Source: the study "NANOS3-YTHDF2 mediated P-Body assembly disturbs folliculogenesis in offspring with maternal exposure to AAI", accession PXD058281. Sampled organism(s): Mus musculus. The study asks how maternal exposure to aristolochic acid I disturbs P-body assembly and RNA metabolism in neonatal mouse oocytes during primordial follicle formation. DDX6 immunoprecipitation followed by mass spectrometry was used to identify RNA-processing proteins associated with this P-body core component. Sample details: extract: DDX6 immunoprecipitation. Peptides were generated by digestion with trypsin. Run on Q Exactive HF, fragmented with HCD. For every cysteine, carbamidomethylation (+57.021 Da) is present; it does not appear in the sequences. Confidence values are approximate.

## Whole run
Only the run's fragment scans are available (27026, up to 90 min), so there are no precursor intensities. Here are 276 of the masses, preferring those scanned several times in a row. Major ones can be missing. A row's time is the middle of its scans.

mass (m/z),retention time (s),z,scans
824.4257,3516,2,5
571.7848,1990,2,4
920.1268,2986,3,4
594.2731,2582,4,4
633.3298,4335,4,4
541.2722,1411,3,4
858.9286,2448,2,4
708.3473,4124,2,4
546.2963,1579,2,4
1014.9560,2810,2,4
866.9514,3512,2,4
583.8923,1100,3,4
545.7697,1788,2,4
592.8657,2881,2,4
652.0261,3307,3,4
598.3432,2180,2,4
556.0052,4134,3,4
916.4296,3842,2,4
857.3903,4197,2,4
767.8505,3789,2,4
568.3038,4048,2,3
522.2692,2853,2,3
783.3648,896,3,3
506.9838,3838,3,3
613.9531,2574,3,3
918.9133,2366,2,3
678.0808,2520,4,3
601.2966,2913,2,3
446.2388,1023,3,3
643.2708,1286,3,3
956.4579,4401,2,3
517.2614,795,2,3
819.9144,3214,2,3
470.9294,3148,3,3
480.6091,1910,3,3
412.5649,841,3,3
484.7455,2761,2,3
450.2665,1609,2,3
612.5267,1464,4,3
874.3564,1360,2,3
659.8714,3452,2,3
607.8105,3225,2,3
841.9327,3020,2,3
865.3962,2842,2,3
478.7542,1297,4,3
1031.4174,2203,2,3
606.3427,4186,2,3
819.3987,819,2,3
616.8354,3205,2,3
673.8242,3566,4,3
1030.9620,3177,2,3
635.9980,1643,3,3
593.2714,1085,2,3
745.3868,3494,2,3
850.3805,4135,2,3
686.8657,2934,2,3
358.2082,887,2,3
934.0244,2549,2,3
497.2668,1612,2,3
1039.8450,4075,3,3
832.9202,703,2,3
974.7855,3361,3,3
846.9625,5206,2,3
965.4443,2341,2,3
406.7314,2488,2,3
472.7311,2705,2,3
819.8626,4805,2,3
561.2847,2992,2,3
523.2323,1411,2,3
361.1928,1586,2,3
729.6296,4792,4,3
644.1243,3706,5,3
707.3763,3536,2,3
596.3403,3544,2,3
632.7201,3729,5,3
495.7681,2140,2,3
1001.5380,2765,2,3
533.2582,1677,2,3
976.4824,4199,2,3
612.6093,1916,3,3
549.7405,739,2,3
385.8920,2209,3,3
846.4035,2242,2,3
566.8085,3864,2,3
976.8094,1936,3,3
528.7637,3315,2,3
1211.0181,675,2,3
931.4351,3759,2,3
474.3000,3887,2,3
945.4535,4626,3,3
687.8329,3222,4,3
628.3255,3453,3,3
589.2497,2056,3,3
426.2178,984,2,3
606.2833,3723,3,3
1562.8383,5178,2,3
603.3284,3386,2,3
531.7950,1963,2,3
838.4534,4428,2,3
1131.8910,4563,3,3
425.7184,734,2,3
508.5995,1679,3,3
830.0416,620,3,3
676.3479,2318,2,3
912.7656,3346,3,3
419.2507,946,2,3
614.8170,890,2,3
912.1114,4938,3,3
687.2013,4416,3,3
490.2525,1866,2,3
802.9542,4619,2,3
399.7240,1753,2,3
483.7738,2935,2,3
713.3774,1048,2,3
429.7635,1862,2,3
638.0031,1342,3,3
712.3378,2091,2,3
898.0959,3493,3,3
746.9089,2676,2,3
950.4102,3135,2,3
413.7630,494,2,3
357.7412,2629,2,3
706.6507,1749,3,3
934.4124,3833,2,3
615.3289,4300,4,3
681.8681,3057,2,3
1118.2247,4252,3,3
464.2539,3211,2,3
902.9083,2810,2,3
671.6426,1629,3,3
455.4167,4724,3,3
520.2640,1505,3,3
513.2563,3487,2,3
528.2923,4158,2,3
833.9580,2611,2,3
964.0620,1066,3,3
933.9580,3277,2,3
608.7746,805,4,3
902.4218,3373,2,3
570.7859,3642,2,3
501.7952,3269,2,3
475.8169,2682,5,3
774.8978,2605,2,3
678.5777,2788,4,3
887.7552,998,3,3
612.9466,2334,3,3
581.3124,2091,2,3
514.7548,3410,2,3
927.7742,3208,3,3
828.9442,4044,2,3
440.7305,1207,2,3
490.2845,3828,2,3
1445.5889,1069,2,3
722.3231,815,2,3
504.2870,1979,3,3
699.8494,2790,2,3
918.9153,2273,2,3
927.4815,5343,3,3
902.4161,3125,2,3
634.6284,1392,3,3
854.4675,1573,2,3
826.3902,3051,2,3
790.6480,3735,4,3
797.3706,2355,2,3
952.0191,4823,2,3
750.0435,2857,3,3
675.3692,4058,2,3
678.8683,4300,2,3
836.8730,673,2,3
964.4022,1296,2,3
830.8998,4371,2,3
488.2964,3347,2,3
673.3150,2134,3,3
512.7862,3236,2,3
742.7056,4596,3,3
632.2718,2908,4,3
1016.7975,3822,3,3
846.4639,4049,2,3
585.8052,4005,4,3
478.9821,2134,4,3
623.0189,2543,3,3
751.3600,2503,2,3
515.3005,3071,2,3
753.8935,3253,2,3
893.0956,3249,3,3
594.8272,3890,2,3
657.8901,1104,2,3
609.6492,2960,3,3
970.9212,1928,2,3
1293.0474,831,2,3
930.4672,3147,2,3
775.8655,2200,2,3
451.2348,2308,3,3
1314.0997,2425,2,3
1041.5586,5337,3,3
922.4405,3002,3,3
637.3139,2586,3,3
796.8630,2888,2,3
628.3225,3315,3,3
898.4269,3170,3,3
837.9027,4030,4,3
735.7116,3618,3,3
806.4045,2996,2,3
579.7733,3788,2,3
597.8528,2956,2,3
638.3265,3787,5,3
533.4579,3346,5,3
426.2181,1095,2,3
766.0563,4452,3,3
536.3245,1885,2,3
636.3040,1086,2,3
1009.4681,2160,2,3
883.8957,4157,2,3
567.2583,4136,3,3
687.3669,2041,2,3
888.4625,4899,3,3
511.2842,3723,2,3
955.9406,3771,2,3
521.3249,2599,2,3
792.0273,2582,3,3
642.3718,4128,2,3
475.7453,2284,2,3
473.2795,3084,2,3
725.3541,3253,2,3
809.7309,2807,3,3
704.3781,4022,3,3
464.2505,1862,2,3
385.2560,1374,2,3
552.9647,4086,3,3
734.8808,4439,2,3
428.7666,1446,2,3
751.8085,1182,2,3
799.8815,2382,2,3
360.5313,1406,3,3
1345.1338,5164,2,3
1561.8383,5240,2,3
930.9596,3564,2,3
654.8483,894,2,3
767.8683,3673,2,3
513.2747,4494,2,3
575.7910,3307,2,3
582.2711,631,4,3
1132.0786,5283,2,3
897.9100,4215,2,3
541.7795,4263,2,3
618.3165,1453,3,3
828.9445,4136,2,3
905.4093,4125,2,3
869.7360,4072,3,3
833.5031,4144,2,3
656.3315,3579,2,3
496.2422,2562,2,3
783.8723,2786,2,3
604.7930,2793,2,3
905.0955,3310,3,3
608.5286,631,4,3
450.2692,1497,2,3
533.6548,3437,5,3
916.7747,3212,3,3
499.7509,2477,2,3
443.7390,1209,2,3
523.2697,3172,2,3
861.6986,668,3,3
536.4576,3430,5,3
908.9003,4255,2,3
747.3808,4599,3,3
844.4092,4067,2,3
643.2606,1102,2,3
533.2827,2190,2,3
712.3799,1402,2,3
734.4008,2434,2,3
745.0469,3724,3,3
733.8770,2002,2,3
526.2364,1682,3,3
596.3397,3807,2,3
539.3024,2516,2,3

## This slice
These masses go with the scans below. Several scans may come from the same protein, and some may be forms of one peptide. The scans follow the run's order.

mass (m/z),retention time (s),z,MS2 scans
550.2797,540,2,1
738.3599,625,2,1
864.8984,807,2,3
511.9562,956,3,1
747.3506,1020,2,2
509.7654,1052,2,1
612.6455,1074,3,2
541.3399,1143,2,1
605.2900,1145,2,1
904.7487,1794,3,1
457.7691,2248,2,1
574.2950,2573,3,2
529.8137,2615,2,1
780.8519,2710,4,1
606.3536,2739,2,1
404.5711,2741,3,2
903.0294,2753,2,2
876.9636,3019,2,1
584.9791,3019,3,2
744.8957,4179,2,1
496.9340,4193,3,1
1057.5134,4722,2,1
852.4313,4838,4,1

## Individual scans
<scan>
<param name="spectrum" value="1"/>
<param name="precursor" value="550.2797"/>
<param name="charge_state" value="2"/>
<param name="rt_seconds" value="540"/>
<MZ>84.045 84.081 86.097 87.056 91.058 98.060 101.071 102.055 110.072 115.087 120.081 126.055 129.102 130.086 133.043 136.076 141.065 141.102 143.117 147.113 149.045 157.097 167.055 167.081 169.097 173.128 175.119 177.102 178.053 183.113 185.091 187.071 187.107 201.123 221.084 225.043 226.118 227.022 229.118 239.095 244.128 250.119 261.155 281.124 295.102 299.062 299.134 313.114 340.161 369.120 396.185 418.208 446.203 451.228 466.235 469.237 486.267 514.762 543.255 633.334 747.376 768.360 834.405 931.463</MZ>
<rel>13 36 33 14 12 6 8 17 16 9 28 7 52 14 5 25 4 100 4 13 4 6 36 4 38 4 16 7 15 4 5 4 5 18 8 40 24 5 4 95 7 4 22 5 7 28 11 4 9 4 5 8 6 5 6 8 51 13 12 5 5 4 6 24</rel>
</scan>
Assigned peaks: y1 at 147.11 | y2 at 261.16 | y4 at 486.27 | y5 at 633.33 | y6 at 747.38 | y7 at 834.41 | y8 at 931.46 | y8^2 at 466.24 | y9^2 at 514.76 | b2 at 169.10 | y1-H2O at 129.10 | y1-NH3 at 130.09 | y2-NH3 at 244.13 | y4-NH3 at 469.24 | a2 at 141.10 | int PSN-H2O at 281.12 | int PSN at 299.13 | int PQN at 340.16 | int PPSN at 396.19 | int PSNF at 446.20 | int PPSNF at 543.26 | imm Q-NH3 at 84.05 | imm K-NH3 at 84.08 | imm N at 87.06 | imm Q at 101.07 | imm F at 120.08
Top hit: APPSNFPQNK
Probability correct: 99%

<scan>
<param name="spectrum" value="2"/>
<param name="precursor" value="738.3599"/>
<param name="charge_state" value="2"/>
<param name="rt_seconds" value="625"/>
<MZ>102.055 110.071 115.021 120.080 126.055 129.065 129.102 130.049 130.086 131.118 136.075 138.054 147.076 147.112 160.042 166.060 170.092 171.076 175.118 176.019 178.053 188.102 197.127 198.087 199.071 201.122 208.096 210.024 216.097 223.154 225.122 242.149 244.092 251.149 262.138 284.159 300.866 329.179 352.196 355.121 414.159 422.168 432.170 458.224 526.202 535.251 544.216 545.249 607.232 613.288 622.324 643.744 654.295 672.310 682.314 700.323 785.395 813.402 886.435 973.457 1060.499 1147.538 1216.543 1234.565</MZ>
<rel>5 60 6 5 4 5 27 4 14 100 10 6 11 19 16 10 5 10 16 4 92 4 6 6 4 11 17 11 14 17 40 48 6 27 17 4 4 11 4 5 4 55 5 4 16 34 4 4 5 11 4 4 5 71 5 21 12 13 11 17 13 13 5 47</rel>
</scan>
Assigned peaks: y1 at 147.11 | y2 at 262.14 | y3 at 422.17 | y4 at 535.25 | y5 at 672.31 | y6 at 785.40 | y7 at 886.44 | y9 at 1060.50 | y10 at 1147.54 | y11 at 1234.57 | b2 at 242.15 | b3 at 329.18 | y1-H2O at 129.10 | y1-NH3 at 130.09 | y5-H2O at 654.30 | y11-H2O at 1216.54 | b2-NH3 at 225.12 | int QS-CO at 188.10 | int QS-H2O at 198.09 | int QS at 216.10 | int IH-CO at 223.15 | int IH at 251.15 | int TIH at 352.20 | int HLCD at 526.20 | imm H at 110.07
Top hit: IQSSSSTIHLCDK
Probability correct: 99%

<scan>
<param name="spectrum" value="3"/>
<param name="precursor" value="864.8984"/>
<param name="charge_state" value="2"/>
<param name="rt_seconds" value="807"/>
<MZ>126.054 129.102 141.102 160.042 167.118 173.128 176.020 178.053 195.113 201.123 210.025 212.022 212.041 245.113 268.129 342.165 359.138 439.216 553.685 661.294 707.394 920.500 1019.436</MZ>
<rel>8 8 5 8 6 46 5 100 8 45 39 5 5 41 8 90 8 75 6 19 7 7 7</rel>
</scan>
Assigned peaks: y2 at 245.11 | y3 at 342.17 | y4 at 439.22 | b2 at 201.12 | a2 at 173.13 | int PP-CO at 167.12 | int PP at 195.11 | int PTC at 359.14 | int PSTCSK at 661.29
Top hit: TVAPSTCSKPTCPPPE
Probability correct: 85%

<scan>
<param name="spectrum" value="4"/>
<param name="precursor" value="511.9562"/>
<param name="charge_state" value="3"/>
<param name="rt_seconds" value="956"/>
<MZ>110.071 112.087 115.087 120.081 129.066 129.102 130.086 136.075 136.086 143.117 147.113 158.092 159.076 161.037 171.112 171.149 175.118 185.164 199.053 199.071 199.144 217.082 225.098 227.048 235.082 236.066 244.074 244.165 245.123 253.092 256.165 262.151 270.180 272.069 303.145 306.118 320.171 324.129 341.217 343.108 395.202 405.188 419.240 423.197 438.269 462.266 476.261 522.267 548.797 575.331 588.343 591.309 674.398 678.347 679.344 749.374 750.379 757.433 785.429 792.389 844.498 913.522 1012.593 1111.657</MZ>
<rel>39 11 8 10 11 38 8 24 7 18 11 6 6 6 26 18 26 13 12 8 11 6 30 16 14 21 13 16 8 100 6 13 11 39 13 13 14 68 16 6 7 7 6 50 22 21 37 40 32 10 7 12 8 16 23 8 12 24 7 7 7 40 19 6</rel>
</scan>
Assigned peaks: y1 at 147.11 | y2 at 244.17 | y3 at 341.22 | y3^2 at 171.11 | y4 at 438.27 | y6 at 757.43 | y8 at 913.52 | y9 at 1012.59 | y10 at 1111.66 | b2 at 253.09 | b3 at 324.13 | b4 at 423.20 | b5 at 522.27 | b10^2 at 548.80 | y1-H2O at 129.10 | y1-NH3 at 130.09 | b2-H2O at 235.08 | b3-H2O at 306.12 | b4-H2O at 405.19 | a2 at 225.10 | a4 at 395.20 | int VV-CO at 171.15 | int VV at 199.14 | int VVG at 256.17 | int AVV at 270.18 | int YR at 320.17 | int VYR at 419.24 | int GVYR at 476.26 | imm H at 110.07 | imm R-NH3 at 112.09 | imm Y at 136.08
Top hit: DHAVVVGVYRPPPK
Probability correct: 99%

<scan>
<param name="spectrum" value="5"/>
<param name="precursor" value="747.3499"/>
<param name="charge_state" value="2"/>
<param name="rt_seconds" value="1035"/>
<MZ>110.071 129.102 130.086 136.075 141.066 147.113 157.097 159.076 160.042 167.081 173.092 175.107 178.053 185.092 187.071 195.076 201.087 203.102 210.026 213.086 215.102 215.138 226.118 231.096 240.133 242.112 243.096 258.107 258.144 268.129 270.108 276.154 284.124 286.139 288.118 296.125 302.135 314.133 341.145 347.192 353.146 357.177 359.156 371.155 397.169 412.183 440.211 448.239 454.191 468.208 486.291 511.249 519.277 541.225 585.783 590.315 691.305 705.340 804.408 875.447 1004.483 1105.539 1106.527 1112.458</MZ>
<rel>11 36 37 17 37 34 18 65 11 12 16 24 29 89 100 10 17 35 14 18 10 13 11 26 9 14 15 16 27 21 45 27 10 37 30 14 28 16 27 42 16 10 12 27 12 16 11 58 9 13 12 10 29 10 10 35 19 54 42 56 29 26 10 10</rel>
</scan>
Assigned peaks: y1 at 147.11 | y2 at 276.15 | y3 at 347.19 | y4 at 448.24 | y5 at 519.28 | y6 at 590.32 | y7 at 705.34 | y8 at 804.41 | y9 at 875.45 | y10 at 1004.48 | y11 at 1105.54 | b2 at 187.07 | b3 at 288.12 | y1-H2O at 129.10 | y1-NH3 at 130.09 | y2-H2O at 258.14 | b3-H2O at 270.11 | b4-H2O at 371.16 | a2 at 159.08 | int AT at 173.09 | int TT-CO at 175.11 | int TT-H2O at 185.09 | int EA at 201.09 | int TT at 203.10 | int ET-H2O at 213.09 | int VD at 215.10 | int ET at 231.10 | int DAA at 258.11 | int TEA-H2O at 284.12 | int AVD at 286.14 | int TEA at 302.14 | int AVDA at 357.18 | int DAAT at 359.16
Top hit: GETTTEAVDAATAEK
Probability correct: 99%

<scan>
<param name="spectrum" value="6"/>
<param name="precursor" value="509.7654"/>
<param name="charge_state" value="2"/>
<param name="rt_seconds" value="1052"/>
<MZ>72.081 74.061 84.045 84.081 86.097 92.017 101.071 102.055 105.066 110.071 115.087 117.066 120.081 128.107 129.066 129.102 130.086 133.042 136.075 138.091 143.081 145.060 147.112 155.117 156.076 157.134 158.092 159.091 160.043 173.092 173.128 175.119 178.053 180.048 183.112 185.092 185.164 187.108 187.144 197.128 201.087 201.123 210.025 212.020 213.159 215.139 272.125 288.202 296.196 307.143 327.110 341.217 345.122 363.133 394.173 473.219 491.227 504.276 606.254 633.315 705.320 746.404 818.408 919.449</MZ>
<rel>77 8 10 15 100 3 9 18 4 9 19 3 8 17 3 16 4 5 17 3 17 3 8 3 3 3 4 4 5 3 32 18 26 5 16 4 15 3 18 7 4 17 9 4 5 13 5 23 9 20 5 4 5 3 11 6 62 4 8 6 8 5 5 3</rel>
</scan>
Assigned peaks: y1 at 147.11 | y2 at 307.14 | y3 at 394.17 | y4 at 491.23 | y5 at 606.25 | y6 at 705.32 | y7 at 818.41 | y8 at 919.45 | b2 at 201.12 | y1-H2O at 129.10 | y1-NH3 at 130.09 | y4-H2O at 473.22 | b2-H2O at 183.11 | b3-H2O at 296.20 | a2 at 173.13 | int PS at 185.09 | int LV-CO at 185.16 | int TL-CO at 187.14 | int TL-H2O at 197.13 | int LV at 213.16 | int TL at 215.14 | int PSC-H2O at 327.11 | int PSC at 345.12 | imm V at 72.08 | imm T at 74.06 | imm K-NH3 at 84.08 | imm L/I at 86.10 | imm C(cam) at 133.04
Top hit: VTLVDPSCK
Probability correct: 99%

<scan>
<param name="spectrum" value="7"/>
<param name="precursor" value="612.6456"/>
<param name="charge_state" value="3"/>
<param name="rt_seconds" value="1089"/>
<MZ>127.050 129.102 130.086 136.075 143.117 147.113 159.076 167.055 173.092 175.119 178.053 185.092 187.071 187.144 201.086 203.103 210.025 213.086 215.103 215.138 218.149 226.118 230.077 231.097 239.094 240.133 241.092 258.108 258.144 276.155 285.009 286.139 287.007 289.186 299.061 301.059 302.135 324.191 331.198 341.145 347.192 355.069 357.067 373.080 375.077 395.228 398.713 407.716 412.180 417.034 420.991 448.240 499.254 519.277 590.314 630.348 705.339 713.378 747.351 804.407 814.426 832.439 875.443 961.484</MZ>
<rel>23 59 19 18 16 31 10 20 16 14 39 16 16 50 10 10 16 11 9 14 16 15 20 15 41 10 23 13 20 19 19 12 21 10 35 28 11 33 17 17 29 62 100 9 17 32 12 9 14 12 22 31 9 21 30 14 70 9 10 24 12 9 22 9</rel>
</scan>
Compared with scan 5, this peptide measures about 342.23 Da heavier. Shared peaks include that scan's y2, y3, y4, y5, y6, y7, y8 and y9. Shifted by that mass: scan 5's b3 to 630.35 (b6 here).
Assigned peaks: y1 at 147.11 | y2 at 276.16 | y3 at 347.19 | y4 at 448.24 | y5 at 519.28 | y6 at 590.31 | y7 at 705.34 | y8 at 804.41 | y9 at 875.44 | y15^2 at 747.35 | b2 at 215.14 | b6 at 630.35 | b8 at 832.44 | b9 at 961.48 | y1-H2O at 129.10 | y1-NH3 at 130.09 | y2-H2O at 258.14 | b7-H2O at 713.38 | b8-H2O at 814.43 | b8-H2O^2 at 407.72 | a2 at 187.14 | int DAA at 258.11 | int AVD at 286.14 | int TEA at 302.14
Top hit: TLKGETTTEAVDAATAEK
Probability correct: 99%

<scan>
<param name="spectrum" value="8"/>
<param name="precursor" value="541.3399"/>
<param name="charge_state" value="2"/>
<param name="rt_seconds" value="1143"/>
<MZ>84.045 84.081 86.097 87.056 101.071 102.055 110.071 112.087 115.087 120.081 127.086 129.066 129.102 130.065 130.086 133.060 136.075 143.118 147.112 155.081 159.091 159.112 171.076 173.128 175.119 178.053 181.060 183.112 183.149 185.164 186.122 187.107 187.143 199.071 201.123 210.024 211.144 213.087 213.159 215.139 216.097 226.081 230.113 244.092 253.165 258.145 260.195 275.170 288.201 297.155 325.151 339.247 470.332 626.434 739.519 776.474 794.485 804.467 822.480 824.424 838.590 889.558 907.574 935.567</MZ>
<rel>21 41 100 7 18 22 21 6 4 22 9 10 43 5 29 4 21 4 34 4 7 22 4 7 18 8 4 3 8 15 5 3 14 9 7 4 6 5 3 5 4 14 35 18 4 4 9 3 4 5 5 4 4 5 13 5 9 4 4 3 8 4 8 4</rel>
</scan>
Assigned peaks: y1 at 147.11 | y2 at 260.20 | y4 at 470.33 | y5 at 626.43 | y6 at 739.52 | y7 at 838.59 | b2 at 244.09 | b7 at 822.48 | b8 at 935.57 | y1-H2O at 129.10 | y1-NH3 at 130.09 | b2-H2O at 226.08 | b3-H2O at 325.15 | b7-H2O at 804.47 | a1 at 102.06 | a2 at 216.10 | a7 at 794.49 | a8 at 907.57 | imm E-H2O at 84.05 | imm K-NH3 at 84.08 | imm L/I at 86.10 | imm N at 87.06 | imm R-NH3 at 112.09
Top hit: ENVIRPILK
Probability correct: 99%

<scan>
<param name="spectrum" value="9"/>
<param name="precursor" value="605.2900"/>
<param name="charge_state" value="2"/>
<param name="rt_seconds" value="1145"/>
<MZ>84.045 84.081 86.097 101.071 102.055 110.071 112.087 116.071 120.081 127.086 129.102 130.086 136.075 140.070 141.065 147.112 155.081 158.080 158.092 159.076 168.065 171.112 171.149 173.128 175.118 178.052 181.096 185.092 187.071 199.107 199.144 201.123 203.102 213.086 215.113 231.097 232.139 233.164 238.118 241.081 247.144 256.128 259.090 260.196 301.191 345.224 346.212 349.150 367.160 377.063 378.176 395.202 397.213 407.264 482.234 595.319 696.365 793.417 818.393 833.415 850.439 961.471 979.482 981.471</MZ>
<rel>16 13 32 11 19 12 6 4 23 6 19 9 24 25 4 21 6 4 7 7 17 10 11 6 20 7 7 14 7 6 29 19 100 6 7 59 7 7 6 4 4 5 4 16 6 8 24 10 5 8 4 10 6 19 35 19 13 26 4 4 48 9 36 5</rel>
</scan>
Assigned peaks: y1 at 175.12 | y2 at 232.14 | y3 at 395.20 | y4 at 482.23 | y5 at 595.32 | y6 at 696.37 | y7 at 793.42 | y7^2 at 397.21 | y8 at 850.44 | y9 at 979.48 | b2 at 231.10 | y1-NH3 at 158.09 | y2-NH3 at 215.11 | y3-NH3 at 378.18 | y8-NH3 at 833.42 | y9-H2O at 961.47 | b2-H2O at 213.09 | a2 at 203.10 | int GP-CO at 127.09 | int GP at 155.08 | int EG-CO at 159.08 | int PT-CO at 171.11 | int LS-CO at 173.13 | int PT-H2O at 181.10 | int EG at 187.07 | int PT at 199.11 | int LS at 201.12 | int GPT-H2O at 238.12 | int EE-H2O at 241.08 | int GPT at 256.13 | int EE at 259.09 | imm E-H2O at 84.05 | imm L/I at 86.10 | imm E at 102.06 | imm R-NH3 at 112.09 | imm Y at 136.08
Top hit: TEEGPTLSYGR
Probability correct: 99%

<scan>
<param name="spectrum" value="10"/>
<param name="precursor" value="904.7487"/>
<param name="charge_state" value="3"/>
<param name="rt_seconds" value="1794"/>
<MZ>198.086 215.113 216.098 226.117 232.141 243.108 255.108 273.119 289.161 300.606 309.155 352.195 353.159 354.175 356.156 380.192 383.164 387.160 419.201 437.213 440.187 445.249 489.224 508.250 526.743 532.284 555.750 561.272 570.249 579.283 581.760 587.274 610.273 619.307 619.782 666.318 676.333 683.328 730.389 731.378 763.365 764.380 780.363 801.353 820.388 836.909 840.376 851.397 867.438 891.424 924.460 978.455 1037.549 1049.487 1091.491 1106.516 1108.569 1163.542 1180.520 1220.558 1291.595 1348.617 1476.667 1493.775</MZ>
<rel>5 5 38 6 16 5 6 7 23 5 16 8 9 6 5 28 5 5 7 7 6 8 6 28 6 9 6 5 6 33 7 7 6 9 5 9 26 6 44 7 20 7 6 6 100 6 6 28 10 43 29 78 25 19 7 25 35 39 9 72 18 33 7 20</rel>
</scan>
Assigned peaks: y2 at 232.14 | y3 at 289.16 | y5 at 445.25 | y6 at 532.28 | y7 at 619.31 | y8 at 676.33 | y10 at 820.39 | y11 at 891.42 | y12 at 978.46 | y13 at 1049.49 | y14 at 1106.52 | y15 at 1163.54 | y16 at 1220.56 | y17 at 1291.60 | y18 at 1348.62 | y20 at 1476.67 | b10 at 763.37 | y2-NH3 at 215.11 | y11-H2O^2 at 437.21 | int ASG-H2O at 198.09 | int ASG at 216.10 | int APG at 226.12 | int GGGA at 243.11 | int ASGG at 273.12 | int PGPG at 309.16 | int PGAGA at 354.18 | int PGPGA at 380.19
Top hit: [Acetyl]-AAPGPGAGAASGGASGGGAGAGGGASAGSGSSGVGGR
Probability correct: 90%

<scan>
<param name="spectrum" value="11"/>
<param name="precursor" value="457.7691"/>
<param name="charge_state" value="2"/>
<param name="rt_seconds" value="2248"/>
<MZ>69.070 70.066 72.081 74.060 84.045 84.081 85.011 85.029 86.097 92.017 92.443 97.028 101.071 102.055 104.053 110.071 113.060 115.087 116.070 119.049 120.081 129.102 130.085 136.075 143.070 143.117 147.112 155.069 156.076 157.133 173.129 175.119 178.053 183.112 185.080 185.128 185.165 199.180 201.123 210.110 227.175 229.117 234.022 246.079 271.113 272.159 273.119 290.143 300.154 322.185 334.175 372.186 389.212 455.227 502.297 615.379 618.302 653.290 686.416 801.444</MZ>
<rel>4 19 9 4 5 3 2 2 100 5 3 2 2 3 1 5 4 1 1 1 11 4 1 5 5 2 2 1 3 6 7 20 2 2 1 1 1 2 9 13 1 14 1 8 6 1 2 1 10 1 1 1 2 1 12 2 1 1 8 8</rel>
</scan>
Assigned peaks: y1 at 175.12 | y2 at 290.14 | y4 at 502.30 | y5 at 615.38 | y6 at 686.42 | y7 at 801.44 | b2 at 229.12 | b3 at 300.15 | y2-NH3 at 273.12 | a2 at 201.12 | a3 at 272.16 | int AL-CO at 157.13 | int AL at 185.13 | imm V at 72.08 | imm L/I at 86.10
Top hit: LDALVLDR
Probability correct: 98%

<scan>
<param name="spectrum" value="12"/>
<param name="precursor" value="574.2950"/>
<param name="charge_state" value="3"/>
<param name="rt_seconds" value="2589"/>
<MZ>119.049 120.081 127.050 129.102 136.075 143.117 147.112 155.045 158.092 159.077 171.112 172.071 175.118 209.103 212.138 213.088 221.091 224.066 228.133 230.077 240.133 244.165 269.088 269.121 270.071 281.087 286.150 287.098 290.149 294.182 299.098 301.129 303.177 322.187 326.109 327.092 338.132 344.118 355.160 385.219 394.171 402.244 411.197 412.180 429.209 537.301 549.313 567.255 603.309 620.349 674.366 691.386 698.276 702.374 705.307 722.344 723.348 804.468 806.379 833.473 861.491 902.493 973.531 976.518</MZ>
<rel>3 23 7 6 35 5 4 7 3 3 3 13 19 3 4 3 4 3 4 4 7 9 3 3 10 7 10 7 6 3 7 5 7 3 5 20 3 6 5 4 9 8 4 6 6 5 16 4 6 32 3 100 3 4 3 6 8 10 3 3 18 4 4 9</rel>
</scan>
Assigned peaks: none
Top hit: no reliable match

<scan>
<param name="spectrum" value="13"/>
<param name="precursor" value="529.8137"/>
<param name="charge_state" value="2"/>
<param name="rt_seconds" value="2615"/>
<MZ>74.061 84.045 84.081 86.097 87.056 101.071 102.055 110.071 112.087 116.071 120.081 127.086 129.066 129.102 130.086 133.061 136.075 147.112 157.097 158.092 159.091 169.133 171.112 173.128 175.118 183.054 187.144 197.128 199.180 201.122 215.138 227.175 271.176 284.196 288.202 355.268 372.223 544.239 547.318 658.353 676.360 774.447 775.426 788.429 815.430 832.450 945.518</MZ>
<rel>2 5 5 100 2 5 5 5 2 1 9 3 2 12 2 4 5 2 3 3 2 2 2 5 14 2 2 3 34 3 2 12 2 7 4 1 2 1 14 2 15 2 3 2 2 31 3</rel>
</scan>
Assigned peaks: y1 at 175.12 | y2 at 288.20 | y5 at 547.32 | y6 at 676.36 | y7 at 775.43 | y8 at 832.45 | b2 at 227.18 | b3 at 284.20 | y1-NH3 at 158.09 | y2-NH3 at 271.18 | y3-NH3 at 372.22 | y6-H2O at 658.35 | y8-NH3 at 815.43 | a2 at 199.18 | int GV-CO at 129.10 | int GV at 157.10 | int LG at 171.11 | int TL-CO at 187.14 | int TL-H2O at 197.13 | int TL at 215.14 | imm T at 74.06 | imm E-H2O at 84.05 | imm L/I at 86.10 | imm E at 102.06 | imm R-NH3 at 112.09
Top hit: LLGVEGTTLR
Probability correct: 99%

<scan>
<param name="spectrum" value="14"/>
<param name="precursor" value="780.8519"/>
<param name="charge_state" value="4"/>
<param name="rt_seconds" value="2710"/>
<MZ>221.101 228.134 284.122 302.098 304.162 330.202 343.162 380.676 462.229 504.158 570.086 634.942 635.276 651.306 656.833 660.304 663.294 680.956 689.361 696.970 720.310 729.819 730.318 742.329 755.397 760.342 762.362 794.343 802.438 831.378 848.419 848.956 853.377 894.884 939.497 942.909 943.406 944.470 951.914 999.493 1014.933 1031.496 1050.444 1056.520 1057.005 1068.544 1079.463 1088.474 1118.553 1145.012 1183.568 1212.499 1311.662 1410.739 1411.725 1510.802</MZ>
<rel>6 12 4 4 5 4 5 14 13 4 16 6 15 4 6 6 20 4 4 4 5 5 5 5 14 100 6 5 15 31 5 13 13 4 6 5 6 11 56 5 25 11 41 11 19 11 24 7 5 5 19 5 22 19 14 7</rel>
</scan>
Assigned peaks: y2 at 304.16 | y5 at 663.29 | y6 at 760.34 | y6^2 at 380.68 | y7 at 831.38 | y8 at 944.47 | y9 at 1031.50 | b10 at 1050.44 | b13^2 at 729.82 | b14^2 at 794.34 | b17^2 at 951.91 | b17^3 at 634.94 | b18^3 at 696.97 | b19^2 at 1088.47 | b20^2 at 1145.01 | b23^3 at 853.38 | y6-H2O at 742.33 | b17-H2O^2 at 942.91 | b17-NH3^2 at 943.41 | b19-H2O^2 at 1079.46 | b17^3 iso1 at 635.28 | b13^2 iso1 at 730.32
Top hit: RGPGYTSESDHRDELSDWSLAPTEEER selected as M+1
Probability correct: 90%

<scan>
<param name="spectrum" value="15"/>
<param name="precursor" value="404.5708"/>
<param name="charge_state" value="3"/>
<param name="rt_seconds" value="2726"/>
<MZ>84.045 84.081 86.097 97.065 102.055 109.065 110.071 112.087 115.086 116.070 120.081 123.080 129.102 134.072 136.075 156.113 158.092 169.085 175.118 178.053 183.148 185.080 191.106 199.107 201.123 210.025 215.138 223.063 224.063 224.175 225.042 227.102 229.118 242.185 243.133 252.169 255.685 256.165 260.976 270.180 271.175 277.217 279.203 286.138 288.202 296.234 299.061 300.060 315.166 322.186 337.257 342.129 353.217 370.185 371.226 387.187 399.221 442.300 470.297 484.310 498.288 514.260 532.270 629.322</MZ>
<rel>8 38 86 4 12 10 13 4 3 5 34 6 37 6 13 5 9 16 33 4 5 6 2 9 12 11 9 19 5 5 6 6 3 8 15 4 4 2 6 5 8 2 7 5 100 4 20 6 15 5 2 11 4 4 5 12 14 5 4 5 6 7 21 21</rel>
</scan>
Assigned peaks: y1 at 175.12 | y2 at 288.20 | y4 at 532.27 | y5 at 629.32 | y5^2 at 315.17 | b2 at 242.19 | b4 at 484.31 | y1-NH3 at 158.09 | y2-NH3 at 271.18 | y4-H2O at 514.26 | b2-H2O at 224.18 | b3-H2O at 337.26 | int PE-CO at 199.11 | int EV-CO at 201.12 | int LE-CO at 215.14 | int PE at 227.10 | int EV at 229.12 | int LE at 243.13 | int PED at 342.13 | int KLE-H2O at 353.22 | int KLE at 371.23 | int KLEV at 470.30 | imm E-H2O at 84.05 | imm K-NH3 at 84.08 | imm L/I at 86.10 | imm E at 102.06 | imm R-NH3 at 112.09
Top hit: IKLEVPEDLR
Probability correct: 98%

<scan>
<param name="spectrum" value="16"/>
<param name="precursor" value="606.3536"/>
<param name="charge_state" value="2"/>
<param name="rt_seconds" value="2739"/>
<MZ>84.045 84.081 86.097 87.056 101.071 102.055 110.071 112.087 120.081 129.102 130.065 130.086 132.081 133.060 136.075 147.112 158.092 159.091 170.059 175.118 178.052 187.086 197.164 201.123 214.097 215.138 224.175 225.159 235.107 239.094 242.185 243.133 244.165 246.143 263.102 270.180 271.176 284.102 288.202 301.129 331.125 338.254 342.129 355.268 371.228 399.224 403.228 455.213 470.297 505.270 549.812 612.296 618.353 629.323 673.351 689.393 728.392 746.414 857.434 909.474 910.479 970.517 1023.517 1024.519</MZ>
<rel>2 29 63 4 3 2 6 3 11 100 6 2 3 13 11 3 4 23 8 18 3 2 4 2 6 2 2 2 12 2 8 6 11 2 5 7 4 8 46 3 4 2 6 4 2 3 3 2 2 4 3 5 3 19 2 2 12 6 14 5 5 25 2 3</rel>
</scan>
Same neutral mass as scan 15, at another charge and at about the same time. Shared peaks include scan 15's b2, y1, y2 and y5.
Assigned peaks: y1 at 175.12 | y2 at 288.20 | y3 at 403.23 | y5 at 629.32 | y6 at 728.39 | y7 at 857.43 | y8 at 970.52 | y9^2 at 549.81 | b2 at 242.19 | b3 at 355.27 | y1-NH3 at 158.09 | y2-NH3 at 271.18 | y5-NH3 at 612.30 | b2-H2O at 224.18 | b2-NH3 at 225.16 | int PED at 342.13 | int KLE at 371.23 | int EVPE at 455.21 | int KLEV at 470.30 | imm E-H2O at 84.05 | imm K-NH3 at 84.08 | imm L/I at 86.10 | imm E at 102.06 | imm R-NH3 at 112.09
Top hit: IKLEVPEDLR
Probability correct: 99%
Apparently also in the isolation window: WNYGALSSGVR [z=2] - b2 at 301.13 | y5 at 505.27 | y6 at 618.35 | y7 at 689.39 | y8 at 746.41 | y9 at 909.47 | y10 at 1023.52

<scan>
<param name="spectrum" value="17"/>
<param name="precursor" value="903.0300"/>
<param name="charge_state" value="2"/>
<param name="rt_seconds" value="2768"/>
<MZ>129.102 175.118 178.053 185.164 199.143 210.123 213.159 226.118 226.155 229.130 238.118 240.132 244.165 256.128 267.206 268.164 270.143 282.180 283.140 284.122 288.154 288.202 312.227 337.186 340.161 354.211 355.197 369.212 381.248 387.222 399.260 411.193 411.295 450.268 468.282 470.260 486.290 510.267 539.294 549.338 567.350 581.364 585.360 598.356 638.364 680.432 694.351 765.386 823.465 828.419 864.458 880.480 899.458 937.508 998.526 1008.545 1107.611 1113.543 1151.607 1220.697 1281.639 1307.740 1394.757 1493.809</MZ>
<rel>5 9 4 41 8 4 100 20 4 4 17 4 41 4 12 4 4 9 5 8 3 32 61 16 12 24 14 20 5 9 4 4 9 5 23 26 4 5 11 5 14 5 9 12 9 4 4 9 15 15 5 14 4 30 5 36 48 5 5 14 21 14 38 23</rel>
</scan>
Assigned peaks: y2 at 244.17 | y4 at 470.26 | y5 at 598.36 | y7 at 823.47 | y8 at 880.48 | y9 at 937.51 | y10 at 1008.55 | y11 at 1107.61 | y12 at 1220.70 | y13 at 1307.74 | y14 at 1394.76 | b2 at 213.16 | b3 at 312.23 | b4 at 411.30 | b6 at 585.36 | y1-H2O at 129.10 | y2-H2O at 226.16 | y3-H2O at 355.20 | b6-H2O at 567.35 | b7-H2O at 680.43 | a2 at 185.16 | int VV at 199.14 | int PQ at 226.12 | int SSI-H2O at 270.14 | int GPQ at 283.14 | int SSI at 288.15 | int GGPQ at 340.16 | int PQK at 354.21 | int VSSI at 387.22 | int LVVS at 399.26
Top hit: VLVVSSIVAGGPQKPEPK
Probability correct: 99%

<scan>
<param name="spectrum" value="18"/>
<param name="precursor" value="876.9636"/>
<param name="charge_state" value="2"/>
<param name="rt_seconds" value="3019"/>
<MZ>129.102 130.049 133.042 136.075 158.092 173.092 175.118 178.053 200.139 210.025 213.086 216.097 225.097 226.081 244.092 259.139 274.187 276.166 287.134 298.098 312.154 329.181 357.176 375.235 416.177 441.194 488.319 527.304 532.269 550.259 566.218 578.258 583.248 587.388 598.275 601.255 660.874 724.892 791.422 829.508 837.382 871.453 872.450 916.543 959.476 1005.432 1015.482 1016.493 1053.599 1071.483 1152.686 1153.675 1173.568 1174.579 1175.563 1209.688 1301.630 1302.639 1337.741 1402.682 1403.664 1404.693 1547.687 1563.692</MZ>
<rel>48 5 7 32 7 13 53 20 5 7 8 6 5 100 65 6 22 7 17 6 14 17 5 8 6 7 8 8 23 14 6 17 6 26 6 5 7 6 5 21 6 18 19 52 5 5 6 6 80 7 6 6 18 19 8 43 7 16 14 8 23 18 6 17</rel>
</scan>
Assigned peaks: y1 at 175.12 | y2 at 276.17 | y3 at 375.24 | y4 at 488.32 | y5 at 587.39 | y7 at 829.51 | y8 at 916.54 | y9 at 1053.60 | y9^2 at 527.30 | y11 at 1209.69 | y12 at 1337.74 | b2 at 173.09 | b3 at 287.13 | b4 at 416.18 | b6 at 601.26 | b8 at 837.38 | y1-NH3 at 158.09 | y13-H2O^2 at 724.89 | b6-H2O at 583.25 | a3 at 259.14
Top hit: TANEQGVHSLEVLVTR
Probability correct: 99%

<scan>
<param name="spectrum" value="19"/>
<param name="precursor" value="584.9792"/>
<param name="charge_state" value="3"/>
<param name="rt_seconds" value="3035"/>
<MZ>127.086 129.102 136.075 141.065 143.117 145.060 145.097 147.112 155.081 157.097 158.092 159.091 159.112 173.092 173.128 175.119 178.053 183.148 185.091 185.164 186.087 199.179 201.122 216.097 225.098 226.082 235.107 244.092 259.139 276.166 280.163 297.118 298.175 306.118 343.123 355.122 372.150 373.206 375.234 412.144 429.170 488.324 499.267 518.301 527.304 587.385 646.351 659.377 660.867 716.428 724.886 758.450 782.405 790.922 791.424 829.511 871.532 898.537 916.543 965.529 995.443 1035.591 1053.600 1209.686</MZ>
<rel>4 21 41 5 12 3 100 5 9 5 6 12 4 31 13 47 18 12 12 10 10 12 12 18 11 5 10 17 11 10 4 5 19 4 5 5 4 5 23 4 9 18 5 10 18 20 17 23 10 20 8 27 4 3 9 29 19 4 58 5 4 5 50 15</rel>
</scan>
Same neutral mass as scan 18, at another charge and at about the same time. Recurring here: that scan's y2, y3, y5, y7, y8, y9, y9^2 and y11.
Assigned peaks: y1 at 175.12 | y2 at 276.17 | y3 at 375.23 | y5 at 587.39 | y6 at 716.43 | y7 at 829.51 | y8 at 916.54 | y9 at 1053.60 | y9^2 at 527.30 | y11 at 1209.69 | y14^2 at 790.92 | b2 at 173.09 | y1-NH3 at 158.09 | y8-H2O at 898.54 | y9-H2O at 1035.59 | y9-H2O^2 at 518.30 | y12-NH3^2 at 660.87 | y14-NH3^2 at 782.41 | b2-H2O at 155.08 | a2 at 145.10 | a3 at 259.14 | int GV-CO at 129.10 | int GV at 157.10 | int SL-CO at 173.13 | int AN at 186.09 | int SL at 201.12 | int NE-CO at 216.10 | int HS at 225.10 | int NE-H2O at 226.08 | int NE at 244.09 | int NEQ at 372.15 | int NEQG at 429.17
Top hit: TANEQGVHSLEVLVTR
Probability correct: 99%

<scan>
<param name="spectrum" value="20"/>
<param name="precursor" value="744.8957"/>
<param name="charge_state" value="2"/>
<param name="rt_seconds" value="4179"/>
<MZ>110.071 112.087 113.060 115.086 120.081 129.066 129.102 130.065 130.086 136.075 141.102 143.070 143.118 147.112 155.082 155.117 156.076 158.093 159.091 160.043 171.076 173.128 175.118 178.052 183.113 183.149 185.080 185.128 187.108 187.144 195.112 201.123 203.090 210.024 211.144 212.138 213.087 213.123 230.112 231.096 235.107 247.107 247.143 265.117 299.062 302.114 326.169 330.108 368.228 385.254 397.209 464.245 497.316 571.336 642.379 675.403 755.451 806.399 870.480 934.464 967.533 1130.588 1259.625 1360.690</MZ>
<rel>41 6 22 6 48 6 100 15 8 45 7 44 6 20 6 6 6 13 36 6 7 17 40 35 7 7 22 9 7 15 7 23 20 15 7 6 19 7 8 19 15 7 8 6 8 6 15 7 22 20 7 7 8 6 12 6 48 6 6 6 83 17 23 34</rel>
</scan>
Assigned peaks: y1 at 175.12 | y3 at 385.25 | y4 at 571.34 | y5 at 642.38 | y6 at 755.45 | y7 at 870.48 | y8 at 967.53 | y9 at 1130.59 | y10 at 1259.63 | y11 at 1360.69 | y1-NH3 at 158.09 | y3-NH3 at 368.23 | b2-H2O at 212.14 | b2-NH3 at 213.12 | int PDI at 326.17 | int PDIA at 397.21 | imm R-NH3 at 112.09 | imm Y at 136.08 | imm W at 159.09
Top hit: KTEYPDIAWPLR
Probability correct: 99%

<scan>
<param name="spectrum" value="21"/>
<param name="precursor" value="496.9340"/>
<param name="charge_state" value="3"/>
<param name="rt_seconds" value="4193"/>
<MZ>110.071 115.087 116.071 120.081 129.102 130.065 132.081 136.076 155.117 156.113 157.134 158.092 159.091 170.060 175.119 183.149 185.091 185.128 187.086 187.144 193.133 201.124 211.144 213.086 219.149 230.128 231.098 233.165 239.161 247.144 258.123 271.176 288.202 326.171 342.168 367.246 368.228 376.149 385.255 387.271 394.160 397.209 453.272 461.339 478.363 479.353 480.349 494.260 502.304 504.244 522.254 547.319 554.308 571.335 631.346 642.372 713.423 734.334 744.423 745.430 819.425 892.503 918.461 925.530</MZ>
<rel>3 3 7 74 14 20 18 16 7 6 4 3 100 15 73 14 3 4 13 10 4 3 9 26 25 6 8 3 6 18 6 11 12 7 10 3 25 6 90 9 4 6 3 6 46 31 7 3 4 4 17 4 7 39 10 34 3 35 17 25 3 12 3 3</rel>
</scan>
The same neutral mass as scan 20, in a different charge state and at about the same time. The peaks in common include scan 20's y1, y3, y4 and y5.
Assigned peaks: y1 at 175.12 | y2 at 288.20 | y3 at 385.26 | y3^2 at 193.13 | y4 at 571.34 | y5 at 642.37 | b4 at 522.25 | b6 at 734.33 | b8 at 918.46 | y1-NH3 at 158.09 | y2-NH3 at 271.18 | y3-H2O at 367.25 | y3-NH3 at 368.23 | y4-NH3 at 554.31 | b3-NH3 at 342.17 | b4-H2O at 504.24 | a4 at 494.26 | int IA-CO at 157.13 | int PL-CO at 183.15 | int PD-CO at 185.09 | int IA at 185.13 | int PL at 211.14 | int PD at 213.09 | int AW-CO at 230.13 | int TE at 231.10 | int AW at 258.12 | int PDI at 326.17 | int YPD at 376.15 | int TEY at 394.16 | int PDIA at 397.21 | imm Y at 136.08 | imm W at 159.09
Top hit: KTEYPDIAWPLR
Probability correct: 99%

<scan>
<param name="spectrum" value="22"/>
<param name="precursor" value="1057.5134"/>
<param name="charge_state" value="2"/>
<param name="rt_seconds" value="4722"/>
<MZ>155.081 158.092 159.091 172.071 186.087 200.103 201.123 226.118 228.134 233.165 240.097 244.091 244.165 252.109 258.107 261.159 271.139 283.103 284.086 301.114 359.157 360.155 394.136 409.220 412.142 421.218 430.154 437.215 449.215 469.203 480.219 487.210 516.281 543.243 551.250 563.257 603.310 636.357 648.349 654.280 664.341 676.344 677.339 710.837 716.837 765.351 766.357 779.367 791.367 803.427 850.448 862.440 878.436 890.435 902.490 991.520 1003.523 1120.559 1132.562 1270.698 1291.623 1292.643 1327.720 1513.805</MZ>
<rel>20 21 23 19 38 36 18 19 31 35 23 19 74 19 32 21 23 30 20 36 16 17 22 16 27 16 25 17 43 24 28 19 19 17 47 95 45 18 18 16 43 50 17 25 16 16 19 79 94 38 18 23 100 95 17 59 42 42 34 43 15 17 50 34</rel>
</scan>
Assigned peaks: y5 at 551.25 | y9 at 878.44 | b13 at 1292.64 | y1-NH3 at 158.09 | y15-NH3^2 at 716.84
Top hit: MKP[Oxidation]GFSPRGGGFGGRGGFGDR selected as M+1
Probability correct: 45%
Could also be: M[Oxidation]KPGFSPRGGGFGGRGGFGDR selected as M+1 [10%]

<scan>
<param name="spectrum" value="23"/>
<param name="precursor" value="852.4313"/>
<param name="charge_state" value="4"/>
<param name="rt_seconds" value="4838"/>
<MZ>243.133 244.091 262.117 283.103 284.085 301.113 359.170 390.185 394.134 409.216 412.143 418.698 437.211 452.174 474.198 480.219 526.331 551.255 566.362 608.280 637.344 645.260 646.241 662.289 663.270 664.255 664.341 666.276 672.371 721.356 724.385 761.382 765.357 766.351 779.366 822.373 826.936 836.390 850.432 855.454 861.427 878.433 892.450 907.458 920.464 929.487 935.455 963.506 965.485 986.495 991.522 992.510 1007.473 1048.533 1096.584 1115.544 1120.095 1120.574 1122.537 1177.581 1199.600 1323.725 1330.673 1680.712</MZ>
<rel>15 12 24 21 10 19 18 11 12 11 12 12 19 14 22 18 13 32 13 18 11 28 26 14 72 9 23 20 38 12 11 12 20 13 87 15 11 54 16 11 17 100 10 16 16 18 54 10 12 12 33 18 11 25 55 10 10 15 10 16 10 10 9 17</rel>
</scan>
Assigned peaks: none
Top hit: unassigned

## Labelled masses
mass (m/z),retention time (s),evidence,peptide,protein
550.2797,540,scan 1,APPSNFPQNK,Ripk2
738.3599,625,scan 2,IQSSSSTIHLCDK,Ripk2
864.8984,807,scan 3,TVAPSTCSKPTCPPPE,-
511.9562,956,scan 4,DHAVVVGVYRPPPK,Fbl (or a close relative)
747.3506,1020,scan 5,GETTTEAVDAATAEK,"spg of Streptococcus sp., a contaminant"
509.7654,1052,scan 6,VTLVDPSCK,Mageb4
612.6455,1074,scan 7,TLKGETTTEAVDAATAEK,"spg of Streptococcus sp., a contaminant"
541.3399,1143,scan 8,ENVIRPILK,Clpb
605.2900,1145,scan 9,TEEGPTLSYGR,Matr3
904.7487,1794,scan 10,[Acetyl]-AAPGPGAGAASGGASGGGAGAGGGASAGSGSSGVGGR,Fbxo45
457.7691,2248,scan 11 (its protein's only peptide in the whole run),LDALVLDR,Trpm1 (or a close relative) (rests on one peptide)
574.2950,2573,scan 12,unknown,-
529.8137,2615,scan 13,LLGVEGTTLR,Myo1c
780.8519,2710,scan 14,RGPGYTSESDHRDELSDWSLAPTEEER selected as M+1,a variant or close relative of Fmr1
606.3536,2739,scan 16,IKLEVPEDLR,Fmr1
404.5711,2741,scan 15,IKLEVPEDLR,Fmr1
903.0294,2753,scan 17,VLVVSSIVAGGPQKPEPK,Fmr1
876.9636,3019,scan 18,TANEQGVHSLEVLVTR,Clpb
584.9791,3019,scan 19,TANEQGVHSLEVLVTR,Clpb
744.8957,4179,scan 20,KTEYPDIAWPLR,Ripk2
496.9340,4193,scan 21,KTEYPDIAWPLR,Ripk2
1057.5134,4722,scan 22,MKP[Oxidation]GFSPRGGGFGGRGGFGDR selected as M+1 (only a guess),"Fbl, if the peptide is right"
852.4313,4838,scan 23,unknown,-

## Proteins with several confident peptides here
- Scans 1, 2, 20 and 21: 3 peptides of Receptor-interacting serine/threonine-protein kinase 2 (Ripk2, P58801). These scans cover residues 110-121, 314-326 and 528-537 of its 539 residues.
- Scans 5 and 7: 2 peptides of Immunoglobulin G-binding protein G (spg, P06654, Streptococcus sp.), a common contaminant. These scans cover residues 237-254 of its 448 residues.
- Scans 8, 18 and 19: 2 peptides of Mitochondrial disaggregase (Clpb, Q60649). These scans cover residues 205-220 and 512-520 of its 677 residues.
- Scans 14, 15, 16 and 17: 3 peptides of Fragile X messenger ribonucleoprotein 1 (Fmr1, P35922) or of its close relatives.